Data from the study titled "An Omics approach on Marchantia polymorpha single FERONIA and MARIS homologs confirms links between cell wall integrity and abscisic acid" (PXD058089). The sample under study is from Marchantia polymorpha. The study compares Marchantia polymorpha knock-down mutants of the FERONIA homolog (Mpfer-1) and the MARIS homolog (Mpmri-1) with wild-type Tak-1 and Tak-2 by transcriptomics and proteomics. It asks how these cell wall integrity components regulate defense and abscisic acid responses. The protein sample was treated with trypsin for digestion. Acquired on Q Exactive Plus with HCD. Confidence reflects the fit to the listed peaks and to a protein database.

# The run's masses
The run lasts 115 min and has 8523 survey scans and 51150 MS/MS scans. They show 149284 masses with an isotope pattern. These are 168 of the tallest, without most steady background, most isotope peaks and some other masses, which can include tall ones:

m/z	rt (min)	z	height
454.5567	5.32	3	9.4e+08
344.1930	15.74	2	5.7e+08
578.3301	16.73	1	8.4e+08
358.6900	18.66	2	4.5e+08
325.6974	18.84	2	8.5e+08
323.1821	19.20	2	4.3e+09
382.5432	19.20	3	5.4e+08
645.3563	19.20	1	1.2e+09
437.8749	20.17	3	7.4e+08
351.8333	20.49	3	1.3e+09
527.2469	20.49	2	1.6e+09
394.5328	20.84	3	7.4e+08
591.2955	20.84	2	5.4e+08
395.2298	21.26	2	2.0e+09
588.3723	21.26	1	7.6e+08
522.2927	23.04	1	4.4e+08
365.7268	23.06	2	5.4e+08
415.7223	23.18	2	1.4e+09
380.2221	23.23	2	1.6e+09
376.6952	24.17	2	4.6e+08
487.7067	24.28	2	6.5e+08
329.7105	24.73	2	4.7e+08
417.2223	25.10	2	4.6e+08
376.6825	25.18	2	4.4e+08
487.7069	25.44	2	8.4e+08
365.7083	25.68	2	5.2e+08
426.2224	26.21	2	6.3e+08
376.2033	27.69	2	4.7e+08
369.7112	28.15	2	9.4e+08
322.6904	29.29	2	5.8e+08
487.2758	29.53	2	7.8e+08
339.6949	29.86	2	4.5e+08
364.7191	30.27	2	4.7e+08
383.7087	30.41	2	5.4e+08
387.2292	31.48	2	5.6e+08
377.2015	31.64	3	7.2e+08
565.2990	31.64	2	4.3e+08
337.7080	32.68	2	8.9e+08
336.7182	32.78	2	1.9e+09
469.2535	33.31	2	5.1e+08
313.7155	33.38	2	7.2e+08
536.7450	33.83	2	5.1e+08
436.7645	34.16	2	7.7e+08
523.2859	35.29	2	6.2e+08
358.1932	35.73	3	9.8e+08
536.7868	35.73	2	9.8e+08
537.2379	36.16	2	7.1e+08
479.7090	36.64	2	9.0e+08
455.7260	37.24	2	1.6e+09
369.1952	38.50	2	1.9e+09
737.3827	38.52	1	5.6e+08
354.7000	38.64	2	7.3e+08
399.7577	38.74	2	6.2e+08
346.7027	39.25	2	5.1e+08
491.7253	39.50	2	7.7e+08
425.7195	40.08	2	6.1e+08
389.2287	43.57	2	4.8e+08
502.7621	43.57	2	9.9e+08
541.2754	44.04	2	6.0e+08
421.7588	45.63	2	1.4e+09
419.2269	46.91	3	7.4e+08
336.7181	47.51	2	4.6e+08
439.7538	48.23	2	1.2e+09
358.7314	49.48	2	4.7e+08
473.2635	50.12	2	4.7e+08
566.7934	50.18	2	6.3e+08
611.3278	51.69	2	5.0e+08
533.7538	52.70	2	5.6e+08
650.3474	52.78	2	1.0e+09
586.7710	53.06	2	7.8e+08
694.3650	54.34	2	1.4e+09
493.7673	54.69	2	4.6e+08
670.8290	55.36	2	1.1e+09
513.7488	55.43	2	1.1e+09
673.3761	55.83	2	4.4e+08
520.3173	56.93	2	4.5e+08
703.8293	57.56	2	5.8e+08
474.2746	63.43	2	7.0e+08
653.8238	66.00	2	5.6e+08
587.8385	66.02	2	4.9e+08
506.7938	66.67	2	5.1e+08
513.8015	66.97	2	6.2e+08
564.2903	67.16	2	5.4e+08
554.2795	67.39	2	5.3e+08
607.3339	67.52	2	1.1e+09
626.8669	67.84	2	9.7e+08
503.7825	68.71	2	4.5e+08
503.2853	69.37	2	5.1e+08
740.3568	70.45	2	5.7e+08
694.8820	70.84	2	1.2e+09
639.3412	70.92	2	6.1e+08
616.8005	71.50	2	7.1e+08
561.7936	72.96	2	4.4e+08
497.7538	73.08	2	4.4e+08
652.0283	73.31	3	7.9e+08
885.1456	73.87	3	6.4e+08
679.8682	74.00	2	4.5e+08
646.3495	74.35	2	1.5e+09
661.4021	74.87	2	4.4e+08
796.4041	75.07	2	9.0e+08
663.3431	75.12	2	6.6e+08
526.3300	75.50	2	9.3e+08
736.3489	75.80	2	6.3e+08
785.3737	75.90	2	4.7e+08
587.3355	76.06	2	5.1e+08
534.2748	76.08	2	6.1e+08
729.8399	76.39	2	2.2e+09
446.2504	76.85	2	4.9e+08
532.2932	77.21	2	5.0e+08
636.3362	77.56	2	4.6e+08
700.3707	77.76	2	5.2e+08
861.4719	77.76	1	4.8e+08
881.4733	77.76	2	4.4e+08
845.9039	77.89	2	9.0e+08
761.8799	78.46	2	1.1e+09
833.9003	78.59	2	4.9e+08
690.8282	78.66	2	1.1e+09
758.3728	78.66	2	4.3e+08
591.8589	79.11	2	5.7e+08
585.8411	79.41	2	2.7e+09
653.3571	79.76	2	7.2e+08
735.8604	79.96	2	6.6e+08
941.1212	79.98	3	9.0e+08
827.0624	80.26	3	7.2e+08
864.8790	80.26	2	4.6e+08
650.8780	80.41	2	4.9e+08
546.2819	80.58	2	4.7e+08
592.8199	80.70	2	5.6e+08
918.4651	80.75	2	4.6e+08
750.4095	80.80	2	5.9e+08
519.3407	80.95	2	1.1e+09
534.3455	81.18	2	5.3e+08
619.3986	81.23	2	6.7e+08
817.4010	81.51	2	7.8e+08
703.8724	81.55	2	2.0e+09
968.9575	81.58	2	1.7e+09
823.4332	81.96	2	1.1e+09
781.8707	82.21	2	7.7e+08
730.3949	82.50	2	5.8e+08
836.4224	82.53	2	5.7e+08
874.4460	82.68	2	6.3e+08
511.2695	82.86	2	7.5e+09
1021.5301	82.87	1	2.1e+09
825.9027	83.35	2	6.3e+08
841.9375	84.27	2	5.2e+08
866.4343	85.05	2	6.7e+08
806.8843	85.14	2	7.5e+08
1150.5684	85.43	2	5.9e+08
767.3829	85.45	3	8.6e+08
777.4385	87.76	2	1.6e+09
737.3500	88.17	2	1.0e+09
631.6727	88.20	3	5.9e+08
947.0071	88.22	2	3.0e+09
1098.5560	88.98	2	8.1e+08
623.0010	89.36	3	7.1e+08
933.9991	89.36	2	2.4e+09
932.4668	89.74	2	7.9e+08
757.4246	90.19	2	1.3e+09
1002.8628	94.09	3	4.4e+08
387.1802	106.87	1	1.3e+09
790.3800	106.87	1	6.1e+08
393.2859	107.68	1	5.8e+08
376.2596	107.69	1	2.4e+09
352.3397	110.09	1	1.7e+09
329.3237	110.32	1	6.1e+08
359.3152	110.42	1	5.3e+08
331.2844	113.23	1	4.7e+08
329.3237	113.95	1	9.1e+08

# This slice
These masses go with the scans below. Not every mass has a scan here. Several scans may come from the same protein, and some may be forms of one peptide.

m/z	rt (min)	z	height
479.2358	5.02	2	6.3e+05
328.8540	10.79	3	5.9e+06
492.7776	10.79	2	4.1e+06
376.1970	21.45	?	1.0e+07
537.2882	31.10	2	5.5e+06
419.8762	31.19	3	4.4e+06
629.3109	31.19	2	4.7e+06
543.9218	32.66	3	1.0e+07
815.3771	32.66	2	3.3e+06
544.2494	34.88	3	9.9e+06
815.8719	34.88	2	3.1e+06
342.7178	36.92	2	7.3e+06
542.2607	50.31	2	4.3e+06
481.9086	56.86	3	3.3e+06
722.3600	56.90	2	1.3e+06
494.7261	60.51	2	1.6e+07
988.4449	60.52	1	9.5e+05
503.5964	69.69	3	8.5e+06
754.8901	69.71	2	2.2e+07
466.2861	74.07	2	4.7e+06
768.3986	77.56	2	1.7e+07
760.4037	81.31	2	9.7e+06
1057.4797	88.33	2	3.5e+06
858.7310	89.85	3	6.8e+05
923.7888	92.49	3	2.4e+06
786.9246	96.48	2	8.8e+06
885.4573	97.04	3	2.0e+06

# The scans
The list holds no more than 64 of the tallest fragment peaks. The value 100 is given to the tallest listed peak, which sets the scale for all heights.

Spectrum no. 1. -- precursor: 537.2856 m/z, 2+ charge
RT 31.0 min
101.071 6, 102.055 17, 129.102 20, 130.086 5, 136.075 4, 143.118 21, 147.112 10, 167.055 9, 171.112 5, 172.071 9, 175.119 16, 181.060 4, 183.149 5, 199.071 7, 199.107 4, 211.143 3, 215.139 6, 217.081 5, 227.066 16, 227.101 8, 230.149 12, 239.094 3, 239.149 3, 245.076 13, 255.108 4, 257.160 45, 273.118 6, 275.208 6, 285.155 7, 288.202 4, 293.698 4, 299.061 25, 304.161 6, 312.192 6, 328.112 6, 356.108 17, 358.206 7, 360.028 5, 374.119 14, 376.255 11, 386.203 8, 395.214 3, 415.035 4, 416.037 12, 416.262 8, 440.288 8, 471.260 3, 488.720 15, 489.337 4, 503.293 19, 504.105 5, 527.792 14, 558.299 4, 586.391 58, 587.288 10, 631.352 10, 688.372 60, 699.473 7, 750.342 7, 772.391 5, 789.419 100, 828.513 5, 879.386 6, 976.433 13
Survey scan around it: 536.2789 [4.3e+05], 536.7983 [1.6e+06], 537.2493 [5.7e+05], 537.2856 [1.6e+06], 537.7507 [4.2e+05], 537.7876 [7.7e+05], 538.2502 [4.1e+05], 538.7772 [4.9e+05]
What each peak is:
y1 +R 175.119
y2 +L 288.202
y4 +GA 416.262
y5 +S 503.293
y6 +Q 631.352
y7 +G 688.372
y8 +T 789.419
y8^2 395.214
b3 +GGG 172.071
b4 +I 285.155
b5 +T 386.203
y8-NH3 772.391
y10-H2O^2 471.260
a4 257.160
a5 358.206
int GQS-H2O 255.108
int GQS 273.118
imm Q 101.071
Proposed sequence: GGGITGQSGALR, probability 0.90
Source protein: Small ribosomal subunit protein uS9c (AXG93_3437s1000, A0A176W0Q6)

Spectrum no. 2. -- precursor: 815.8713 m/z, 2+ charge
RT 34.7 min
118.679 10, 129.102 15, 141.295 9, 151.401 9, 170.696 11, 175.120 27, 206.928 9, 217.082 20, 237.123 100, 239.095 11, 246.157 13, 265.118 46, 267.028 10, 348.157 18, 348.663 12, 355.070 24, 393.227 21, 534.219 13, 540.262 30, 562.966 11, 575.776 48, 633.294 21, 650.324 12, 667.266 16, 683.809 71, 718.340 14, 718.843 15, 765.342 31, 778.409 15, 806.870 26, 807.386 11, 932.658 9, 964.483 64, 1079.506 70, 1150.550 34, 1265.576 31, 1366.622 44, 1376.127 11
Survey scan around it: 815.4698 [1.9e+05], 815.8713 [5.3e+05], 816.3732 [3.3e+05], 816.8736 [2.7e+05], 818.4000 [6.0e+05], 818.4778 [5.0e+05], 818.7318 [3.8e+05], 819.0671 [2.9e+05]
What each peak is:
y1 +R 175.120
y2 +A 246.157
y3 +F 393.227
y5 +QE 650.324
y6 +K 778.409
y8 +GE 964.483
y9 +N(deam) 1079.506
y9^2 540.262
y10 +A 1150.550
y10^2 575.776
y11 +D 1265.576
y11^2 633.294
y12 +T 1366.622
y12^2 683.809
y13^2 +Y 765.342
b2 +TY 265.118
b6 667.266
b3-H2O 348.157
b5-H2O 534.219
a2 237.123
p-H2O^2 806.870
int TD 217.082
Proposed sequence: TYTDAN(deam)GEKQEFAR, probability 0.99
Source protein: Glutamate decarboxylase (Mp_5g24130, A0AAF6BLQ4)

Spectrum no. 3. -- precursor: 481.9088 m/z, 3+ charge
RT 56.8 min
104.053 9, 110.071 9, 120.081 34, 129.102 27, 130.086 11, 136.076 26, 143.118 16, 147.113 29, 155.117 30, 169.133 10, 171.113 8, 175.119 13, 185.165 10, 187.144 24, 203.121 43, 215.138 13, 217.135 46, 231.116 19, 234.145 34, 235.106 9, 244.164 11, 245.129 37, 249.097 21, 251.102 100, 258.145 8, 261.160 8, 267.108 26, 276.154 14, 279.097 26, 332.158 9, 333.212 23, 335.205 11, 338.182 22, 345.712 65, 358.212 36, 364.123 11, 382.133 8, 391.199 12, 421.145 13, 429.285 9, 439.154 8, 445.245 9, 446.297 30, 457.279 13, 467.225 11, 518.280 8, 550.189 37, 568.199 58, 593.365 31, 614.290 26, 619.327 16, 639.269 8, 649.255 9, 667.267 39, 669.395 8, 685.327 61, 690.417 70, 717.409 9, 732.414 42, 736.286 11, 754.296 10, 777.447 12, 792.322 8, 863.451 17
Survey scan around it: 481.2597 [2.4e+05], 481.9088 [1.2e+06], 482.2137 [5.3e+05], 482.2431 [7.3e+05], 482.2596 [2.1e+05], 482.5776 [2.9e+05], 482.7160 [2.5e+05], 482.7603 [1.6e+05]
What each peak is:
y1 +K 147.113
y2 +S 234.145
y3 +V 333.212
y4 +L 446.297
y5 +F 593.365
y6 +P 690.417
y6^2 345.712
y7 +S 777.447
b2 +EH 267.108
b3 +D 382.133
b4 +G 439.154
b5 +E 568.199
b6 +V 667.267
b7 +S 754.296
y1-H2O 129.102
y1-NH3 130.086
y4-NH3^2 215.138
b2-H2O 249.097
b3-H2O 364.123
b4-H2O 421.145
b5-H2O 550.189
b6-H2O 649.255
b7-H2O 736.286
a6 639.269
int PF-CO 217.135
int PF 245.129
int FL 261.160
int SPF 332.158
int PFL 358.212
int SPFL 445.245
int PFLV 457.279
imm H 110.071
imm F 120.081
Proposed sequence: EHDGEVSPFLVSK, probability 0.99
Source protein: Rab5-interacting protein (AXG93_1660s1050, A0A176VRP4)

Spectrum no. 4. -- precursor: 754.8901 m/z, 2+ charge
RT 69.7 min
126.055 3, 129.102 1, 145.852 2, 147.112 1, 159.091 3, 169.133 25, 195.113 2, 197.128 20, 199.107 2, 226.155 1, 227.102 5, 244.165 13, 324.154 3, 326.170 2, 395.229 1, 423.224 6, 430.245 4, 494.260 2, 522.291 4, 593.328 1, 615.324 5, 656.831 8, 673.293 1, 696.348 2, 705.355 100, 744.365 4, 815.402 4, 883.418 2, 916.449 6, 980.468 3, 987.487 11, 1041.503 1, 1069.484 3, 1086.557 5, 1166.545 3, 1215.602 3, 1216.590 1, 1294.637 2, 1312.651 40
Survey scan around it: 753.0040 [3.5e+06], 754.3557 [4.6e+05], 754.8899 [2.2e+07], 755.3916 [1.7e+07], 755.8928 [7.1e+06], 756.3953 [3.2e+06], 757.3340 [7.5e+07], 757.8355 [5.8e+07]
What each peak is:
y1 +K 147.112
y2 +P 244.165
y3 +W 430.245
y5 +GQ 615.324
y6 +E 744.365
y7 +A 815.402
y8 +T 916.449
y9 +A 987.487
y10 +V 1086.557
y11 +E 1215.602
y12 +P 1312.651
y12^2 656.831
y13^2 +P 705.355
b2 +VP 197.128
b4 +PE 423.224
b5 +V 522.291
b6 +A 593.328
y1-H2O 129.102
y2-H2O 226.155
y12-H2O 1294.637
y13-H2O^2 696.348
a2 169.133
a4 395.229
int PP 195.113
int PE-CO 199.107
int PE 227.102
int PPE 324.154
int PEV 326.170
int PPEVA 494.260
imm W 159.091
Proposed sequence: VPPEVATAEGQWPK, probability 0.99
Source protein: Glutamate decarboxylase (Mp_5g24130, A0AAF6BLQ4)

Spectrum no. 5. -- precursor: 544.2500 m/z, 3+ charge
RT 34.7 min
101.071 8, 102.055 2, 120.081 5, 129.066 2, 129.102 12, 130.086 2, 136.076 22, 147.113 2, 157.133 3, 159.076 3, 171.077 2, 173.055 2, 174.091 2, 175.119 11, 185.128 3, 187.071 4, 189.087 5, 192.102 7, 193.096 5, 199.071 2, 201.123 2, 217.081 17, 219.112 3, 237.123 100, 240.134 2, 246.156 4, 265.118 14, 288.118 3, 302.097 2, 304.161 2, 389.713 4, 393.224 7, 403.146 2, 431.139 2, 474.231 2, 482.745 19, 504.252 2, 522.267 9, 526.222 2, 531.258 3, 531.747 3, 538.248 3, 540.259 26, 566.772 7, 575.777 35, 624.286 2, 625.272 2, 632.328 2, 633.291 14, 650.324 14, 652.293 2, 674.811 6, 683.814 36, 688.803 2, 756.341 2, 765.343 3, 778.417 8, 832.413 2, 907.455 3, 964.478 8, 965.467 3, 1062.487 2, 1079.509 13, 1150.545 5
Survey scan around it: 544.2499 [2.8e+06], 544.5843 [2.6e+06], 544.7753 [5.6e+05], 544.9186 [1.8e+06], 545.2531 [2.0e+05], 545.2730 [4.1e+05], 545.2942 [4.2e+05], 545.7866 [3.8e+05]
Same neutral mass as scan 2, in a different charge state and at about the same time. Shared peaks include scan 2's y8, y9, y9^2, y10, y10^2, y11^2, y12^2 and y13^2.
What each peak is:
y1 +R 175.119
y2 +A 246.156
y3 +F 393.224
y4 +E 522.267
y5 +Q 650.324
y6 +K 778.417
y6^2 389.713
y7 +E 907.455
y8 +G 964.478
y8^2 482.745
y9 +N(deam) 1079.509
y9^2 540.259
y10 +A 1150.545
y10^2 575.777
y11^2 +D 633.291
y12^2 +T 683.814
y13^2 +Y 765.343
b2 +TY 265.118
y4-H2O 504.252
y8-NH3^2 474.231
y9-NH3 1062.487
y9-H2O^2 531.258
y9-NH3^2 531.747
y10-H2O^2 566.772
y11-H2O^2 624.286
y12-H2O^2 674.811
y13-H2O^2 756.341
a2 237.123
p-H2O^3 538.248
int DA-CO 159.076
int N(deam)G 173.055
int DA 187.071
int TD-CO 189.087
int TD-H2O 199.071
int TD 217.081
int FA 219.112
int TDA 288.118
int DAN(deam) 302.097
int TDAN(deam) 403.146
imm Q 101.071
imm E 102.055
imm F 120.081
imm Y 136.076
Proposed sequence: TYTDAN(deam)GEKQEFAR, probability 0.99
Source protein: Glutamate decarboxylase (Mp_5g24130, A0AAF6BLQ4)

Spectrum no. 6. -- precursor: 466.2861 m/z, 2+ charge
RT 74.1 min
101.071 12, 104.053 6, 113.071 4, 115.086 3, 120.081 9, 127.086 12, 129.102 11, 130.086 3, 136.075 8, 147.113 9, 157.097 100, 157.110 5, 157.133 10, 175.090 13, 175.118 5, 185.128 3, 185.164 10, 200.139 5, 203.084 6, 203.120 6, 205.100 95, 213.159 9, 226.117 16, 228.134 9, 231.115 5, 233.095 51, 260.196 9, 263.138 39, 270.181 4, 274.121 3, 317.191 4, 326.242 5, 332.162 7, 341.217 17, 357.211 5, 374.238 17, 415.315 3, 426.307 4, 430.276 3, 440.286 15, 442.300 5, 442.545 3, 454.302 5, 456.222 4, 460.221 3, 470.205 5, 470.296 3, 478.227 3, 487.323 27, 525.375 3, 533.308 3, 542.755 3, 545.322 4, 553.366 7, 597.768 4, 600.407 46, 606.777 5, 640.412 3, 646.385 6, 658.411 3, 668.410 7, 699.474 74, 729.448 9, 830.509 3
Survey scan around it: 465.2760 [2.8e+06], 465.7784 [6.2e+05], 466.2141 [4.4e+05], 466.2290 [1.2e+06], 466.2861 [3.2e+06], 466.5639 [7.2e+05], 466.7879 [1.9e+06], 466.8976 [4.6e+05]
What each peak is:
y1 +K 147.113
y2 +I 260.196
y3 +N 374.238
y4 +L 487.323
y5 +I 600.407
y6 +V 699.474
y7 +M 830.509
b2 +TM 233.095
b3 +V 332.162
y1-H2O 129.102
y1-NH3 130.086
y3-NH3 357.211
y4-NH3 470.296
a2 205.100
int VI-CO 185.164
int LN-CO 200.139
int MV-CO 203.120
int VI 213.159
int LN 228.134
int MV 231.115
int VIL 326.242
int ILN 341.217
int VILN 440.286
int ILNI 454.302
imm M 104.053
Proposed sequence: TMVILNIK, probability 0.99
Source protein: Glutamate decarboxylase (Mp_5g24130, A0AAF6BLQ4)

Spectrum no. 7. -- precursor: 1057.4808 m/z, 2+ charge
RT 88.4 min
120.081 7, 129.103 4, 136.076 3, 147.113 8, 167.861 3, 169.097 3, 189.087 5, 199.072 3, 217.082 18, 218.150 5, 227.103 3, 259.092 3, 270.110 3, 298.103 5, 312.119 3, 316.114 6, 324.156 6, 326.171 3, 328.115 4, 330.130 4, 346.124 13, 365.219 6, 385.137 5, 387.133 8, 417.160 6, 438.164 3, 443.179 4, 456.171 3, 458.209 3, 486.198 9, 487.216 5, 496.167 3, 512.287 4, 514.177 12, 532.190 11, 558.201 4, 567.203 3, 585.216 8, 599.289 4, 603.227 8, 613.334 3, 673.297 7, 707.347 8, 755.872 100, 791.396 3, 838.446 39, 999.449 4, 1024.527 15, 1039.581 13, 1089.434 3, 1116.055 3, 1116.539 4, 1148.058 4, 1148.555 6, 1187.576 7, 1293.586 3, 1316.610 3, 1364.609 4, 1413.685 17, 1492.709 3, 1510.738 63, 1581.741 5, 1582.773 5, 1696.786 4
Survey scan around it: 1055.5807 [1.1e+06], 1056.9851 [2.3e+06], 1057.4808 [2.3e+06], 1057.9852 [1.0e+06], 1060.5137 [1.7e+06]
What each peak is:
y1 +K 147.113
y2 +A 218.150
y3 +F 365.219
y4 +F 512.287
y5 +T 613.334
y7 +PQ 838.446
y8 +W 1024.527
y11 +PEY 1413.685
y11^2 707.347
y12 +P 1510.738
y12^2 755.872
y13^2 +A 791.396
y14 +D 1696.786
b2 +SE 217.082
b3 +E 346.124
b4 +A 417.160
b5 +D 532.190
b6 +A 603.227
b10 1089.434
y1-H2O 129.103
b2-H2O 199.072
b3-H2O 328.115
b5-H2O 514.177
b6-H2O 585.216
a2 189.087
int AP 169.097
int PE 227.103
int EE 259.092
int EAD-H2O 298.103
int EEA-H2O 312.119
int EAD 316.114
int PPE 324.156
int EEA 330.130
int PPEY 487.216
int PPEYW 673.297
imm F 120.081
imm Y 136.076
Proposed sequence: SEEADAPPEYWPQTFFAK picked at isotope +1, probability 0.99
Source protein: DUF676 domain-containing protein (AXG93_1217s1260, A0A176VSU3)

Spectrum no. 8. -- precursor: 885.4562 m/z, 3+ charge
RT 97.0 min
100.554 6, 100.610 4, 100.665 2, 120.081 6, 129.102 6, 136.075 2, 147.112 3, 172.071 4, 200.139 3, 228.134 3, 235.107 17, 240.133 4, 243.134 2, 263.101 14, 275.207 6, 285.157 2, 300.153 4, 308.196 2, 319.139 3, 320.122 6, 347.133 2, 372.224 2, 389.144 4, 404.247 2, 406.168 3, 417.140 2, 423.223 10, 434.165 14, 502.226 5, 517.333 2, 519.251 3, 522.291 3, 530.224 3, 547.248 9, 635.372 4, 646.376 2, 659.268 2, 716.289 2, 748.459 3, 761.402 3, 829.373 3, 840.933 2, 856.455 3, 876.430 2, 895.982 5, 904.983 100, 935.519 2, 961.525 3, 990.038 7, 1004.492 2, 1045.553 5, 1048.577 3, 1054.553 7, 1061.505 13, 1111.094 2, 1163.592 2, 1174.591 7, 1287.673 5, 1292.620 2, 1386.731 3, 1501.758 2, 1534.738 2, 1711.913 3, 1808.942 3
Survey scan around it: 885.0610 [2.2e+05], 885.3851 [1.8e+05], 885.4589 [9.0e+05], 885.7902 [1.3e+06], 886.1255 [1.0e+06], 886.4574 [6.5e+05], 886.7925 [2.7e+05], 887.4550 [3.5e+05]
What each peak is:
y1 +K 147.112
y2 +K 275.207
y3 +E 404.247
y4 +I 517.333
y5 +E 646.376
y6 +D 761.402
y7 +D 876.430
y8 +Q 1004.492
y9 +G 1061.505
y10 +L 1174.591
y11 +I 1287.673
y12 +V 1386.731
y13 +D 1501.758
y15 +PL 1711.913
y15^2 856.455
y16 +P 1808.942
y16^2 904.983
y17^2 +L 961.525
y18^2 +G 990.038
y19^2 +E 1054.553
y20^2 +I 1111.094
b2 +DF 263.101
b3 +G 320.122
b4 +N 434.165
b5 +I 547.248
y1-H2O 129.102
y16-H2O^2 895.982
y19-H2O^2 1045.553
b4-NH3 417.140
b5-NH3 530.224
b6-NH3 659.268
b7-NH3 716.289
b8-NH3 829.373
a2 235.107
a4 406.168
a5 519.251
int GN 172.071
int NI-CO 200.139
int NI 228.134
int IE 243.134
int GNI 285.157
int IEG 300.153
int LPP 308.196
int FGN 319.139
int PPLD 423.223
int PPLDV 522.291
int PPLDVI 635.372
imm F 120.081
Proposed sequence: DFGNIEGLPPLDVILGQDDEIEKK, probability 0.99
Source protein: Small ribosomal subunit protein uS9c (AXG93_3437s1000, A0A176W0Q6)

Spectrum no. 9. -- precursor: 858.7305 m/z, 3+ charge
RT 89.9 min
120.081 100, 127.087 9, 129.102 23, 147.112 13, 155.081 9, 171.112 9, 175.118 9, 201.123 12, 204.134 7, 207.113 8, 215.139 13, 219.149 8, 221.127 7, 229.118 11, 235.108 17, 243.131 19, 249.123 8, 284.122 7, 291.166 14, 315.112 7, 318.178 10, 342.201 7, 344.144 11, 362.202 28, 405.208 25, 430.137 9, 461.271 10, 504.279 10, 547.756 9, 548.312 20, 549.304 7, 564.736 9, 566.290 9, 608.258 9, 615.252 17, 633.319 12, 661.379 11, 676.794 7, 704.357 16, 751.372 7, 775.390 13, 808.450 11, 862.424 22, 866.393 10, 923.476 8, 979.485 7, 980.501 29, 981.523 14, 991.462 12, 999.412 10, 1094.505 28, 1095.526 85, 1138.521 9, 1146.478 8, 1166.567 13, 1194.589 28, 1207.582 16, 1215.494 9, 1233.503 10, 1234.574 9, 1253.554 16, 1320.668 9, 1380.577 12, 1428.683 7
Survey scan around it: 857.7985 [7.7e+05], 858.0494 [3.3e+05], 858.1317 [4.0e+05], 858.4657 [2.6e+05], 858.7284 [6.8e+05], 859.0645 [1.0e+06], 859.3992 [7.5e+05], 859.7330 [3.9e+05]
What each peak is:
y1 +K 147.112
y2 +G 204.134
y3 +S 291.166
y4 +A 362.202
y5 +V 461.271
y6 +S 548.312
y7 +L 661.379
y8 +F 808.450
y9 +D 923.476
y10 +G 980.501
y11 +D 1095.526
y12 +V 1194.589
y14 +SF 1428.683
b2 +GP 155.081
b3 +C(cam) 315.112
b4 +D 430.137
b6 +GK 615.252
b10 999.412
b11 +F 1146.478
b12 +S 1233.503
b13 +F 1380.577
y1-H2O 129.102
b11-H2O^2 564.736
b12-H2O 1215.494
b12-H2O^2 608.258
a2 127.087
int VA 171.112
int LS 201.123
int FS-CO 207.113
int TF-CO 221.127
int FS 235.108
int TF 249.123
int PDA 284.122
imm F 120.081
Proposed sequence: GPC(cam)DGKPDATFSFVDGDFLSVASGK, probability 0.99
Source protein: SCP2 domain-containing protein (AXG93_4368s1440, A0A176VXZ7)

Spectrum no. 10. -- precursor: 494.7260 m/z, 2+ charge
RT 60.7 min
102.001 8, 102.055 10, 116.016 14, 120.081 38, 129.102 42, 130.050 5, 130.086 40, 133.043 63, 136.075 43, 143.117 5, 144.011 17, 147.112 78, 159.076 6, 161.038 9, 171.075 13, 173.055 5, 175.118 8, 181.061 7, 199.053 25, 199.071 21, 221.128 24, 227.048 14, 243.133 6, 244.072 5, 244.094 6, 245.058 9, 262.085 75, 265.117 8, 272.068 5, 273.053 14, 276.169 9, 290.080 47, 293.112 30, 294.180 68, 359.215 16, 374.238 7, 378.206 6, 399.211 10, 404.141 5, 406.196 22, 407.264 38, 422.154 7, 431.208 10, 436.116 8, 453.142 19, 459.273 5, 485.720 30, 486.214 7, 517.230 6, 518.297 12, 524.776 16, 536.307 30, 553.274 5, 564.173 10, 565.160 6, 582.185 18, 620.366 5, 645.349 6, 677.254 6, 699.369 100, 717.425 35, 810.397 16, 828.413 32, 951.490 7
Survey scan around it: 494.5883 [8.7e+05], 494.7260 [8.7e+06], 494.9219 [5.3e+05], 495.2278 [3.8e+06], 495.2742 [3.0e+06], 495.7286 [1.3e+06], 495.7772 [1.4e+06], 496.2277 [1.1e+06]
What each peak is:
y1 +K 147.112
y2 +F 294.180
y3 +L 407.264
y4 +E 536.307
y5 +Y 699.369
y6 +E 828.413
b2 +C(cam)E 290.080
b3 +Y 453.142
b4 +E 582.185
y1-H2O 129.102
y1-NH3 130.086
y2-H2O 276.169
y4-H2O 518.297
y6-H2O 810.397
y6-NH3^2 406.196
b2-H2O 272.068
b4-H2O 564.173
b5-H2O 677.254
a1 133.043
a2 262.085
p-H2O^2 485.720
p-NH3^2 486.214
int EL 243.133
int EY-CO 265.117
int EY 293.112
int EYE 422.154
imm E 102.055
imm F 120.081
imm Y 136.075
Proposed sequence: C(cam)EYELFK, probability 0.99
Source protein: Glutamate decarboxylase (Mp_5g24130, A0AAF6BLQ4)

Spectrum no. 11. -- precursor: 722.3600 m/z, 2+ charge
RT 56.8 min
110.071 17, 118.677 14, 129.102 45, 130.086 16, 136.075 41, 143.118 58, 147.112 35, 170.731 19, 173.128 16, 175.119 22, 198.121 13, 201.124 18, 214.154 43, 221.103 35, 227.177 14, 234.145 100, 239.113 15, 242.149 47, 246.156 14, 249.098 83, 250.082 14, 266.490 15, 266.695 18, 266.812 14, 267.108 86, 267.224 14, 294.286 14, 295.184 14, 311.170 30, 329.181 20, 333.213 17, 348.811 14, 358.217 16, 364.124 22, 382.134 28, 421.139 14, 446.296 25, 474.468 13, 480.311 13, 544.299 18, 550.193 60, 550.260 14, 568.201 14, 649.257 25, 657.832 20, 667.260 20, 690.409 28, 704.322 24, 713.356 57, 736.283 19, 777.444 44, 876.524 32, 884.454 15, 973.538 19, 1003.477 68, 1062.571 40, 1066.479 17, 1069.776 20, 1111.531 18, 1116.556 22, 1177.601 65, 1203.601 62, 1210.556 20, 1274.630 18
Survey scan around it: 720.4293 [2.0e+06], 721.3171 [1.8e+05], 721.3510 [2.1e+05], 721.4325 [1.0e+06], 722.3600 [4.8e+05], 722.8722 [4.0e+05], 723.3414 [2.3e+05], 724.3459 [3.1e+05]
The same neutral mass as scan 3, in a different charge state and at about the same time. The peaks in common include scan 3's b5, b6, y1, y2, y3, y4, y6 and y7.
What each peak is:
y1 +K 147.112
y2 +S 234.145
y3 +V 333.213
y4 +L 446.296
y6 +PF 690.409
y7 +S 777.444
y8 +V 876.524
y10 +GE 1062.571
y11 +D 1177.601
y12^2 +H 657.832
b2 +EH 267.108
b3 +D 382.134
b5 +GE 568.201
b6 +V 667.260
b11 1210.556
y1-H2O 129.102
y1-NH3 130.086
b2-H2O 249.098
b3-H2O 364.124
b4-H2O 421.139
b5-H2O 550.193
b6-H2O 649.257
b7-H2O 736.283
a2 239.113
p-H2O^2 713.356
imm H 110.071
Proposed sequence: EHDGEVSPFLVSK, probability 0.99
Source protein: Rab5-interacting protein (AXG93_1660s1050, A0A176VRP4)

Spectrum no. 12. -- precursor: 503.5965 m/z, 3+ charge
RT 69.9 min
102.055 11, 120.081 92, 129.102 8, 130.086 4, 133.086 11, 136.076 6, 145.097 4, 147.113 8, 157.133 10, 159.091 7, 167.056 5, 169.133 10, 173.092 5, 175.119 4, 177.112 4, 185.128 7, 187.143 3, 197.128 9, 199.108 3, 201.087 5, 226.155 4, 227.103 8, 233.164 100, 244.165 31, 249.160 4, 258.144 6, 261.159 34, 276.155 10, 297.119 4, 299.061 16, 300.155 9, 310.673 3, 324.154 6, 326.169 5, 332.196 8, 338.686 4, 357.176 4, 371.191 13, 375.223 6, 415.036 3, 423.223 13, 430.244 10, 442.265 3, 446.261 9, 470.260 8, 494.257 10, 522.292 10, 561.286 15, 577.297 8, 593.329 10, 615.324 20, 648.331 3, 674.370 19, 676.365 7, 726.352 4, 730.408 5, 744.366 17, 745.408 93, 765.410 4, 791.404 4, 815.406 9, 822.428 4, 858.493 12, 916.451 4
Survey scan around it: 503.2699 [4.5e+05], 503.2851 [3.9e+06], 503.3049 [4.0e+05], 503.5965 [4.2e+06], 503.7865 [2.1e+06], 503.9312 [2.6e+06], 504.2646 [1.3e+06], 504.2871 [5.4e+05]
Same neutral mass as scan 4, at another charge and at about the same time. The peaks in common include that scan's b6, y1, y2, y3, y5, y6, y7 and y8.
What each peak is:
y1 +K 147.113
y2 +P 244.165
y3 +W 430.244
y5 +GQ 615.324
y6 +E 744.366
y7 +A 815.406
y8 +T 916.451
b2 +VP 197.128
b4 +PE 423.223
b5 +V 522.292
b6 +A 593.329
b8 +TA 765.410
y1-H2O 129.102
y1-NH3 130.086
y2-H2O 226.155
y6-H2O 726.352
b7-H2O 676.365
a2 169.133
int EVA 300.155
int PPE 324.154
int PEV 326.169
int PPEVA 494.257
imm E 102.055
imm W 159.091
Proposed sequence: VPPEVATAEGQWPK, probability 0.99
Source protein: Glutamate decarboxylase (Mp_5g24130, A0AAF6BLQ4)
Probably mixed in: FLAIDAVEK/2 at m/z 503.29, with b2 261.159, y2 276.155, b3 332.196, y3 375.223, y4 446.261, y5 561.286, y6 674.370, b7 730.408, y7 745.408, y8 858.493

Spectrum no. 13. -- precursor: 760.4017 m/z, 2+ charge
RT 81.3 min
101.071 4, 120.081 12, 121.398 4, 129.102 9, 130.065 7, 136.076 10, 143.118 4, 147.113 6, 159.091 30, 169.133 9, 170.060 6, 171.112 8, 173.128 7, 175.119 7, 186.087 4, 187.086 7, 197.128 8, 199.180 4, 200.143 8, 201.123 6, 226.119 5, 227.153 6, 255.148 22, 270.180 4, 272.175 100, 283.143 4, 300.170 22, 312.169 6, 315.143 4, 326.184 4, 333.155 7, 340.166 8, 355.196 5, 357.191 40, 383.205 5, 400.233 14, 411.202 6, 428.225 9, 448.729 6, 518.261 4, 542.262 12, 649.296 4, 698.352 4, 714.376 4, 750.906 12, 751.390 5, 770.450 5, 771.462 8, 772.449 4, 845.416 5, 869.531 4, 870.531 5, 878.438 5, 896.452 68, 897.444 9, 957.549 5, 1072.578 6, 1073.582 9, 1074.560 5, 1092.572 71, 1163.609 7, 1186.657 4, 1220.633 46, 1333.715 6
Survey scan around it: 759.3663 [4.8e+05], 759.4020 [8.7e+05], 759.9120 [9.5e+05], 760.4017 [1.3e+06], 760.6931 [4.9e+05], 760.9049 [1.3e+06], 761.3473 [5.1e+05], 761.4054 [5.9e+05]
What each peak is:
y1 +K 147.113
y4 +YMT 542.262
y6 +GV 698.352
y8 +PT 896.452
y8^2 448.729
y10 +PV 1092.572
y11 +A 1163.609
y12 +G 1220.633
y13 +I 1333.715
b2 +WI 300.170
b3 +G 357.191
b4 +A 428.225
y1-H2O 129.102
y8-H2O 878.438
y10-H2O 1074.560
a2 272.175
a4 400.233
p-H2O^2 751.390
int IG-CO 143.118
int PV-CO 169.133
int IG 171.112
int PV 197.128
int GAP 226.119
int VPTG 355.196
int PTGVY 518.261
int PTGVYM 649.296
imm Y 136.076
imm W 159.091
Proposed sequence: WIGAPVPTGVYMTK, probability 0.99
Source protein: Glutamate decarboxylase (Mp_5g24130, A0AAF6BLQ4)

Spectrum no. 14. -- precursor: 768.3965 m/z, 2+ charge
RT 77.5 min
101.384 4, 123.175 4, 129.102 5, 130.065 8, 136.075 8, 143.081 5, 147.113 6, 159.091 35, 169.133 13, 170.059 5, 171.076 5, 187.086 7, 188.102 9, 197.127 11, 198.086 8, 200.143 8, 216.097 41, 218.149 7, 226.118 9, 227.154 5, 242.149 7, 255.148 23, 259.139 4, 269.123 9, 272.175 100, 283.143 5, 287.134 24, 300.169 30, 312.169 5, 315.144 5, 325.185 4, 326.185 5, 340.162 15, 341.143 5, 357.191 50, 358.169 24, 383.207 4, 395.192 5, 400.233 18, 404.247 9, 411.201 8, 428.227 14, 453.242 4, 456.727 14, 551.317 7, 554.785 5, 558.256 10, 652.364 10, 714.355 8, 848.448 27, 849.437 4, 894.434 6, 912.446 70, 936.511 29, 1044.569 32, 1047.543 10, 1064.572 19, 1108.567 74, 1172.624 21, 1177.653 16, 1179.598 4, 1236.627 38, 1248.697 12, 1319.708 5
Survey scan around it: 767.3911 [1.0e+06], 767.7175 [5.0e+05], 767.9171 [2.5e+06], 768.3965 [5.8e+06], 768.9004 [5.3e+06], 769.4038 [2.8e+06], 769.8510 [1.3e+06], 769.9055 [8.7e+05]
Relative to scan 13, this peptide measures about 15.99 Da heavier. Recurring here: that scan's b2, b3, b4 and y1. Moved by the same mass, divided by the ion's charge: scan 13's y4 to 558.256, y6 to 714.355, y8 to 912.446, y8^2 to 456.727, y10 to 1108.567.
What each peak is:
y1 +K 147.113
y3 +M(ox)T 395.192
y4 +Y 558.256
y6 +GV 714.355
y8 +PT 912.446
y8^2 456.727
y10 +PV 1108.567
y10^2 554.785
y11 +A 1179.598
y12 +G 1236.627
b2 +WI 300.169
b3 +G 357.191
b4 +A 428.227
y1-H2O 129.102
y8-CH4SO 848.448
y8-H2O 894.434
y10-CH4SO 1044.569
y12-CH4SO 1172.624
a2 272.175
a4 400.233
int PV-CO 169.133
int PV 197.127
int GAP 226.118
int IGA 242.149
int GAPV 325.185
imm Y 136.075
imm W 159.091
Proposed sequence: WIGAPVPTGVYM(ox)TK, probability 0.99
Source protein: Glutamate decarboxylase (Mp_5g24130, A0AAF6BLQ4)
Probably mixed in: NTAALQGNITFSVAK/2 at m/z 767.91, with b2 216.097, y2 218.149, b3 287.134, b4 358.169, y4 404.247, y5 551.317, y6 652.364, y9 936.511, y10 1064.572, y11 1177.653, y12 1248.697

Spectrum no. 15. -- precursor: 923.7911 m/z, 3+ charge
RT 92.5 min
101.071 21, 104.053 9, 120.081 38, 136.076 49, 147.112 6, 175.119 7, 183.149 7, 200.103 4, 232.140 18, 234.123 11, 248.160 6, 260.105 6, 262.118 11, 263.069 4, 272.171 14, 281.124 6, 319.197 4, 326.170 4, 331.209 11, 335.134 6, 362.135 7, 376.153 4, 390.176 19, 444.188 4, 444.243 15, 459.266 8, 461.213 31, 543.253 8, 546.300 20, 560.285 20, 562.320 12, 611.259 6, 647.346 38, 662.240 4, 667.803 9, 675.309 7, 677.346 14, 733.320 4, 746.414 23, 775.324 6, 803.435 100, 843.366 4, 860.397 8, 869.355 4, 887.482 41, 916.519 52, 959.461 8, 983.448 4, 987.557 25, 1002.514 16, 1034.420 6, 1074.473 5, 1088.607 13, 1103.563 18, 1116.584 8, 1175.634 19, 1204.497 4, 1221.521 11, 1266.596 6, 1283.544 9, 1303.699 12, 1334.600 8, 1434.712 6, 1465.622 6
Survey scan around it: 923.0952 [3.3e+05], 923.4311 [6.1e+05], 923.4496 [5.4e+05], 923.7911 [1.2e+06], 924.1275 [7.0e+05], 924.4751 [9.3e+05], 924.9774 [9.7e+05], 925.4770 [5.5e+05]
What each peak is:
y1 +R 175.119
y2 +G 232.140
y3 +V 331.209
y4 +Q 459.266
y5 +S 546.300
y6 +T 647.346
y7 +V 746.414
y8 +G 803.435
y9 +L 916.519
y10 +A 987.557
y11 +T 1088.607
y12 +S 1175.634
y13 +Q 1303.699
b2 +NF 262.118
b3 +Q 390.176
b4 +A 461.213
b5 +V 560.285
b6 +D 675.309
b9 +GQV 959.461
b10 +D 1074.473
b11 +M(ox) 1221.521
b12 +L 1334.600
b4-NH3 444.188
b5-NH3 543.253
b8-NH3 843.366
b11-NH3 1204.497
a2 234.123
int QA 200.103
int MQ 260.105
int DM(ox) 263.069
int VDM(ox) 362.135
int DM(ox)L 376.153
imm Q 101.071
imm M 104.053
imm F 120.081
Proposed sequence: NFQAVDGQVDM(ox)LMQSTALGVTSQVGR picked at isotope +1, probability 0.90
Source protein: PPC domain-containing protein (AXG93_4587s1010, A0A176WM96)

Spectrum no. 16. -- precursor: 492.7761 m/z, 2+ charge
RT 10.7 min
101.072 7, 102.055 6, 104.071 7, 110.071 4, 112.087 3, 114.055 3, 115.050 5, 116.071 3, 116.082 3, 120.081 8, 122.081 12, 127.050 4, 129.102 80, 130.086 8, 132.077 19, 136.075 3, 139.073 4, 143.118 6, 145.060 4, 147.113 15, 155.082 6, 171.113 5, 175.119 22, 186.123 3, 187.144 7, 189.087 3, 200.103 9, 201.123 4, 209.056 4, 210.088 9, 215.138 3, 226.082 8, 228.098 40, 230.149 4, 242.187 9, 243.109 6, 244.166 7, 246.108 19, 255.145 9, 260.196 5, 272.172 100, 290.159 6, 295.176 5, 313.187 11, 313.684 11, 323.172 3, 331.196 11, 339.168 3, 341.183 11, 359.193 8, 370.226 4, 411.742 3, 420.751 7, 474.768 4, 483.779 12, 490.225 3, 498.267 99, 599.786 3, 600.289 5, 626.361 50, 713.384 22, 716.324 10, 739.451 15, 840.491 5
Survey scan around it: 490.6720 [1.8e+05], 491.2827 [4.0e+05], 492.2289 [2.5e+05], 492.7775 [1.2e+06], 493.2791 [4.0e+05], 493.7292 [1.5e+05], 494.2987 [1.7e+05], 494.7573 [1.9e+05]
What each peak is:
y1 +R 175.119
y2 +P 272.172
y4 +PE 498.267
y5 +K 626.361
y5^2 313.684
y6 +I 739.451
y6^2 370.226
y7 +T 840.491
y7^2 420.751
b2 +GS 145.060
b3 +T 246.108
b4 +I 359.193
b7 +KPE 713.384
y2-NH3 255.145
y7-H2O^2 411.742
b2-H2O 127.050
b3-H2O 228.098
b4-H2O 341.183
a4 331.196
int TI-CO 187.144
int ST 189.087
int TI 215.138
int IK 242.187
imm E 102.055
imm R-NH3 112.087
Proposed sequence: GSTIKPEPR, probability 0.99
Source protein: Glutamate decarboxylase (Mp_5g24130, A0AAF6BLQ4)

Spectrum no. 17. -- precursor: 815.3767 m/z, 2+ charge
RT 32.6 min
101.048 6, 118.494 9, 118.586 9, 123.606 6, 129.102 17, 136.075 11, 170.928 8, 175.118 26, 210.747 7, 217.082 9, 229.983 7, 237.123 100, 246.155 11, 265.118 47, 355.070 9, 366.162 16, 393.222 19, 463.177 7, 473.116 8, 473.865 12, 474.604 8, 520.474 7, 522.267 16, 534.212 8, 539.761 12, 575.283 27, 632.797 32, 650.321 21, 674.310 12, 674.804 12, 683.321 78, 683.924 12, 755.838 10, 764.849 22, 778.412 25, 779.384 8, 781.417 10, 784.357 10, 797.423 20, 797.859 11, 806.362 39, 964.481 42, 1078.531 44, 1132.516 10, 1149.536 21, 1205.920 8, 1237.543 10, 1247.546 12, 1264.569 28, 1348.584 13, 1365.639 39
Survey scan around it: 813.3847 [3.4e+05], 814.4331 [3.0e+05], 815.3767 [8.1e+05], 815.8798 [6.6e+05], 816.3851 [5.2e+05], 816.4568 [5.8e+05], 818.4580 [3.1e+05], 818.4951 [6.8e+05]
Relative to scan 2, the neutral mass is about 0.99 Da lighter. Shared peaks include scan 2's b2, y1, y2, y3, y5, y6 and y8. Shifted by that mass, divided by the ion's charge: that scan's y9 to 1078.531, y9^2 to 539.761, y10^2 to 575.283, y11 to 1264.569, y11^2 to 632.797.
What each peak is:
y1 +R 175.118
y2 +A 246.155
y3 +F 393.222
y4 +E 522.267
y5 +Q 650.321
y6 +K 778.412
y8 +GE 964.481
y9 +N 1078.531
y9^2 539.761
y10^2 +A 575.283
y11 +D 1264.569
y11^2 632.797
y12 +T 1365.639
y12^2 683.321
y13^2 +Y 764.849
b2 +TY 265.118
b3 +T 366.162
b11 1237.543
y10-NH3 1132.516
y11-NH3 1247.546
y12-H2O^2 674.310
y12-NH3^2 674.804
y13-H2O^2 755.838
b4-H2O 463.177
b5-H2O 534.212
a2 237.123
p-H2O^2 806.362
int TD 217.082
imm Y 136.075
Proposed sequence: TYTDANGEKQEFAR, probability 0.99
Source protein: Glutamate decarboxylase (Mp_5g24130, A0AAF6BLQ4)

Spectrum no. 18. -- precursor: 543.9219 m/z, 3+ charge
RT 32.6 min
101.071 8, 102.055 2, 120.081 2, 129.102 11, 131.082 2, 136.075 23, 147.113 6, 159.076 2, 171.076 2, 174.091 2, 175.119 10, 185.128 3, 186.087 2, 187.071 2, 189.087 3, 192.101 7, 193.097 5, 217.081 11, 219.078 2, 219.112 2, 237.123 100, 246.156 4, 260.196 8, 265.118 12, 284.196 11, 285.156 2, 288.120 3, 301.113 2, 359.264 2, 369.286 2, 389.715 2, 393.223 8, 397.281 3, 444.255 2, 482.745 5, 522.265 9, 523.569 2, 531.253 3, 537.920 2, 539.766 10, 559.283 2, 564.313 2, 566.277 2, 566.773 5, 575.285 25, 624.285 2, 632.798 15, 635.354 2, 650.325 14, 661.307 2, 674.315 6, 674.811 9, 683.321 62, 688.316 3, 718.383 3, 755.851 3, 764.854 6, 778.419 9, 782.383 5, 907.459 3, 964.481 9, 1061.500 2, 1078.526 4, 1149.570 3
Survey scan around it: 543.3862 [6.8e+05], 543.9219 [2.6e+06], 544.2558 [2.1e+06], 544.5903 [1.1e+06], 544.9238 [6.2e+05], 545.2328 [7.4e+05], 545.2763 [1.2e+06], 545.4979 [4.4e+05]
Same neutral mass as scan 17, at another charge and at about the same time. Shared peaks include scan 17's y6, y8, y9, y9^2, y10^2, y11^2, y12^2 and y13^2.
What each peak is:
y1 +R 175.119
y2 +A 246.156
y3 +F 393.223
y4 +E 522.265
y5 +Q 650.325
y6 +K 778.419
y6^2 389.715
y7 +E 907.459
y8 +G 964.481
y8^2 482.745
y9 +N 1078.526
y9^2 539.766
y10 +A 1149.570
y10^2 575.285
y11^2 +D 632.798
y12^2 +T 683.321
y13^2 +Y 764.854
b2 +TY 265.118
y9-NH3 1061.500
y9-NH3^2 531.253
y10-H2O^2 566.277
y10-NH3^2 566.773
y11-NH3^2 624.285
y12-H2O^2 674.315
y12-NH3^2 674.811
y13-H2O^2 755.851
a2 237.123
p-H2O^3 537.920
int DA-CO 159.076
int AN 186.087
int DA 187.071
int TD-CO 189.087
int TD 217.081
int FA 219.112
int TDA 288.120
int DAN 301.113
imm Q 101.071
imm E 102.055
imm F 120.081
imm Y 136.075
Proposed sequence: TYTDANGEKQEFAR, probability 0.99
Source protein: Glutamate decarboxylase (Mp_5g24130, A0AAF6BLQ4)

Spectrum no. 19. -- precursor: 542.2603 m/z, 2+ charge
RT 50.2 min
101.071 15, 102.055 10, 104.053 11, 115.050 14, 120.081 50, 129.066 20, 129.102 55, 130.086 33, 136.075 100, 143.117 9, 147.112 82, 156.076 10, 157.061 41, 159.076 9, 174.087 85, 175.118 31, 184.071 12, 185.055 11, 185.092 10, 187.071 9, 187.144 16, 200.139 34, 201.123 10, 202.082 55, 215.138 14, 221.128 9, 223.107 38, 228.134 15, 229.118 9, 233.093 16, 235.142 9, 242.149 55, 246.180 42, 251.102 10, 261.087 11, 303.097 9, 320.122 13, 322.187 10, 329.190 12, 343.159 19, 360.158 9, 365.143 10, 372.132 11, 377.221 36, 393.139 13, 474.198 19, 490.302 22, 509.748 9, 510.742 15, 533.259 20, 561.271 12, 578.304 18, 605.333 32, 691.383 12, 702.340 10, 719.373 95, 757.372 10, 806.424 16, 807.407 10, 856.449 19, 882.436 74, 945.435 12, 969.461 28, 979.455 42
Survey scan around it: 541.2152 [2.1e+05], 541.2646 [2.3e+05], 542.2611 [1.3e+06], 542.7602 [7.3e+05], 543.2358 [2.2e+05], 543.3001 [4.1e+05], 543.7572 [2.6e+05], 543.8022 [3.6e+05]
What each peak is:
y1 +K 147.112
y2 +V 246.180
y3 +M 377.221
y4 +L 490.302
y5 +D 605.333
y6 +N 719.373
y7 +Y 882.436
y8 +S 969.461
b2 +NS 202.082
b3 +Y 365.143
y1-H2O 129.102
y1-NH3 130.086
y6-NH3 702.340
b2-H2O 184.071
b2-NH3 185.055
a2 174.087
p-H2O^2 533.259
int DL-CO 201.123
int SY-CO 223.107
int DL 229.118
int SY-H2O 233.093
int SY 251.102
int NDL 343.159
int DLM 360.158
int YND 393.139
int NDLM 474.198
imm M 104.053
imm Y 136.075
Proposed sequence: NSYNDLMVK, probability 0.99
Source protein: Glutamate decarboxylase (Mp_5g24130, A0AAF6BLQ4)

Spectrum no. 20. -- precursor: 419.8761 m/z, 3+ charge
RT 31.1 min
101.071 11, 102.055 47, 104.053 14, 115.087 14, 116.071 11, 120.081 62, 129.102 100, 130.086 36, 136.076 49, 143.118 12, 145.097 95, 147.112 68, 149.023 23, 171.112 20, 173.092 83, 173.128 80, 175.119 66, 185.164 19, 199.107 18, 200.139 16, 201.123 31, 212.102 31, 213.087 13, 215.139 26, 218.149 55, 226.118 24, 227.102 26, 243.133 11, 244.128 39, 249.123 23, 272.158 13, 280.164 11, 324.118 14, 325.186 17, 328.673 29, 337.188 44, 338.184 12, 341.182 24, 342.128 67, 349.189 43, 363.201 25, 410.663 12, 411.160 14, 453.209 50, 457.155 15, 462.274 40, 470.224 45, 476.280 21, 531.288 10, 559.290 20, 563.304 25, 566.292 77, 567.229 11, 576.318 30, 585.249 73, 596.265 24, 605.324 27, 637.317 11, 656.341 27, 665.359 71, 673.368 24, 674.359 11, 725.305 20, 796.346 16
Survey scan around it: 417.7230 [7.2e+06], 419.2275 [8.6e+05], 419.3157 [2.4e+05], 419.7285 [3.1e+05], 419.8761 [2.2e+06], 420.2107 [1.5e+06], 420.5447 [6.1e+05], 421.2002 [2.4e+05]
What each peak is:
y1 +K 147.112
y2 +A 218.149
y3 +M 349.189
y4 +L 462.274
y5 +N 576.318
y6 +P 673.368
y6^2 337.188
b2 +KD 244.128
b3 +P 341.182
b4 +E 470.224
b5 +D 585.249
b7 +PN 796.346
y1-H2O 129.102
y1-NH3 130.086
y2-H2O 200.139
y2-NH3 201.123
y5-NH3 559.290
y6-NH3 656.341
y6-NH3^2 328.673
b2-H2O 226.118
b2-NH3 227.102
int DPE-H2O 324.118
int PNL 325.186
int DPE 342.128
int DPED 457.155
imm E 102.055
imm M 104.053
Proposed sequence: KDPEDPNLMAK, probability 0.99
Source protein: Glutamate decarboxylase (Mp_5g24130, A0AAF6BLQ4)

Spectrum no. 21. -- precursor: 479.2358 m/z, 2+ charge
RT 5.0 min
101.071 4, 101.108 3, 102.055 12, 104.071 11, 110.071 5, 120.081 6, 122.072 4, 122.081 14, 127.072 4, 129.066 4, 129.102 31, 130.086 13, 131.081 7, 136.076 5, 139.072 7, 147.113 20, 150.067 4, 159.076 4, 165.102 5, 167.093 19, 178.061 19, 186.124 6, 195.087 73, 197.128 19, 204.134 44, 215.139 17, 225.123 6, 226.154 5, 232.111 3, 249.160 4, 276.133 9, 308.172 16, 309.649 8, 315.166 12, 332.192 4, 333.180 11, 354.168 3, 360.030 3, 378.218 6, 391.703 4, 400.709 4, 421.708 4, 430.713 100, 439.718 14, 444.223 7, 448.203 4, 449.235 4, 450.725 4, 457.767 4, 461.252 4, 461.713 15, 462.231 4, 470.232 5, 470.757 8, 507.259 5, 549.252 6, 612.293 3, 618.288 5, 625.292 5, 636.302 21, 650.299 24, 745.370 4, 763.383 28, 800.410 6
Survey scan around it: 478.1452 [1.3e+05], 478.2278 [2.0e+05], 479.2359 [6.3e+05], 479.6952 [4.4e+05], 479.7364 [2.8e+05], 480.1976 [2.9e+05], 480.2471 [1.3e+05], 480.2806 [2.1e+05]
What each peak is:
y1 +K 147.113
y2 +G 204.134
y3 +E 333.180
y4 +D 448.203
y5 +T 549.252
y6 +T 650.299
y7 +L 763.383
y8^2 +H 450.725
b2 +GH 195.087
b3 +L 308.172
b6 +TTD 625.292
y1-H2O 129.102
y1-NH3 130.086
y2-H2O 186.124
y3-H2O 315.166
y7-H2O 745.370
a2 167.093
p-H2O^2 470.232
imm K 101.108
imm E 102.055
imm H 110.071
Proposed sequence: GHLTTDEGK, probability 0.99
Source protein: SCP2 domain-containing protein (AXG93_4368s1440, A0A176VXZ7)

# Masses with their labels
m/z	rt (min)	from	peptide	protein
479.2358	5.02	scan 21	GHLTTDEGK	SCP2 domain-containing protein (A0A176VXZ7)
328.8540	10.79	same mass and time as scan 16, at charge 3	GSTIKPEPR	Glutamate decarboxylase (A0AAF6BLQ4)
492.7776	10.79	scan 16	GSTIKPEPR	Glutamate decarboxylase (A0AAF6BLQ4)
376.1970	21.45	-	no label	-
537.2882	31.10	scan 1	GGGITGQSGALR	Small ribosomal subunit protein uS9c (A0A176W0Q6)
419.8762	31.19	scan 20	KDPEDPNLMAK	Glutamate decarboxylase (A0AAF6BLQ4)
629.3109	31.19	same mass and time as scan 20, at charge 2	KDPEDPNLMAK	Glutamate decarboxylase (A0AAF6BLQ4)
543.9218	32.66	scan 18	TYTDANGEKQEFAR	Glutamate decarboxylase (A0AAF6BLQ4)
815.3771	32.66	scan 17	TYTDANGEKQEFAR	Glutamate decarboxylase (A0AAF6BLQ4)
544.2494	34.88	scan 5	TYTDAN(deam)GEKQEFAR	Glutamate decarboxylase (A0AAF6BLQ4)
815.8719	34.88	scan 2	TYTDAN(deam)GEKQEFAR	Glutamate decarboxylase (A0AAF6BLQ4)
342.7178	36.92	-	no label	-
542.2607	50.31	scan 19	NSYNDLMVK	Glutamate decarboxylase (A0AAF6BLQ4)
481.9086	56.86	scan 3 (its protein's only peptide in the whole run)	EHDGEVSPFLVSK	Rab5-interacting protein (A0A176VRP4) (rests on one peptide)
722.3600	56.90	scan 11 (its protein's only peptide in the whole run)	EHDGEVSPFLVSK	Rab5-interacting protein (A0A176VRP4) (rests on one peptide)
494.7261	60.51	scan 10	C(cam)EYELFK	Glutamate decarboxylase (A0AAF6BLQ4)
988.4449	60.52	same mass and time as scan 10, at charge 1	C(cam)EYELFK	Glutamate decarboxylase (A0AAF6BLQ4)
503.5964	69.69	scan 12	VPPEVATAEGQWPK	Glutamate decarboxylase (A0AAF6BLQ4)
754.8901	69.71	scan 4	VPPEVATAEGQWPK	Glutamate decarboxylase (A0AAF6BLQ4)
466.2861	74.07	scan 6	TMVILNIK	Glutamate decarboxylase (A0AAF6BLQ4)
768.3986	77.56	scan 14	WIGAPVPTGVYM(ox)TK	Glutamate decarboxylase (A0AAF6BLQ4)
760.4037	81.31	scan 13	WIGAPVPTGVYMTK	Glutamate decarboxylase (A0AAF6BLQ4)
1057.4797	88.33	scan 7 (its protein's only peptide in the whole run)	SEEADAPPEYWPQTFFAK picked at isotope +1	DUF676 domain-containing protein (A0A176VSU3) (rests on one peptide)
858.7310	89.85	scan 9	GPC(cam)DGKPDATFSFVDGDFLSVASGK	SCP2 domain-containing protein (A0A176VXZ7)
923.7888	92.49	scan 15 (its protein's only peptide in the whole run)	NFQAVDGQVDM(ox)LMQSTALGVTSQVGR picked at isotope +1	PPC domain-containing protein (A0A176WM96) (rests on one peptide)
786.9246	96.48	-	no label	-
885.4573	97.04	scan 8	DFGNIEGLPPLDVILGQDDEIEKK	Small ribosomal subunit protein uS9c (A0A176W0Q6)

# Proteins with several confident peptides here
- Scans 1 and 8: 2 peptides of Small ribosomal subunit protein uS9c (AXG93_3437s1000, A0A176W0Q6). These scans cover residues 113-136 and 227-238 of its 288 residues.
- Scans 2, 4, 5, 6, 10, 12, 13, 14, 16, 17, 18, 19 and 20: 8 peptides of Glutamate decarboxylase (Mp_5g24130, A0AAF6BLQ4). These scans cover residues 86-92, 190-200, 244-252, 291-298, 311-324, 392-405, 468-481 and 521-529 of its 651 residues.
- Scans 9 and 21: 2 peptides of SCP2 domain-containing protein (AXG93_4368s1440, A0A176VXZ7). These scans cover residues 25-33 and 71-95 of its 130 residues.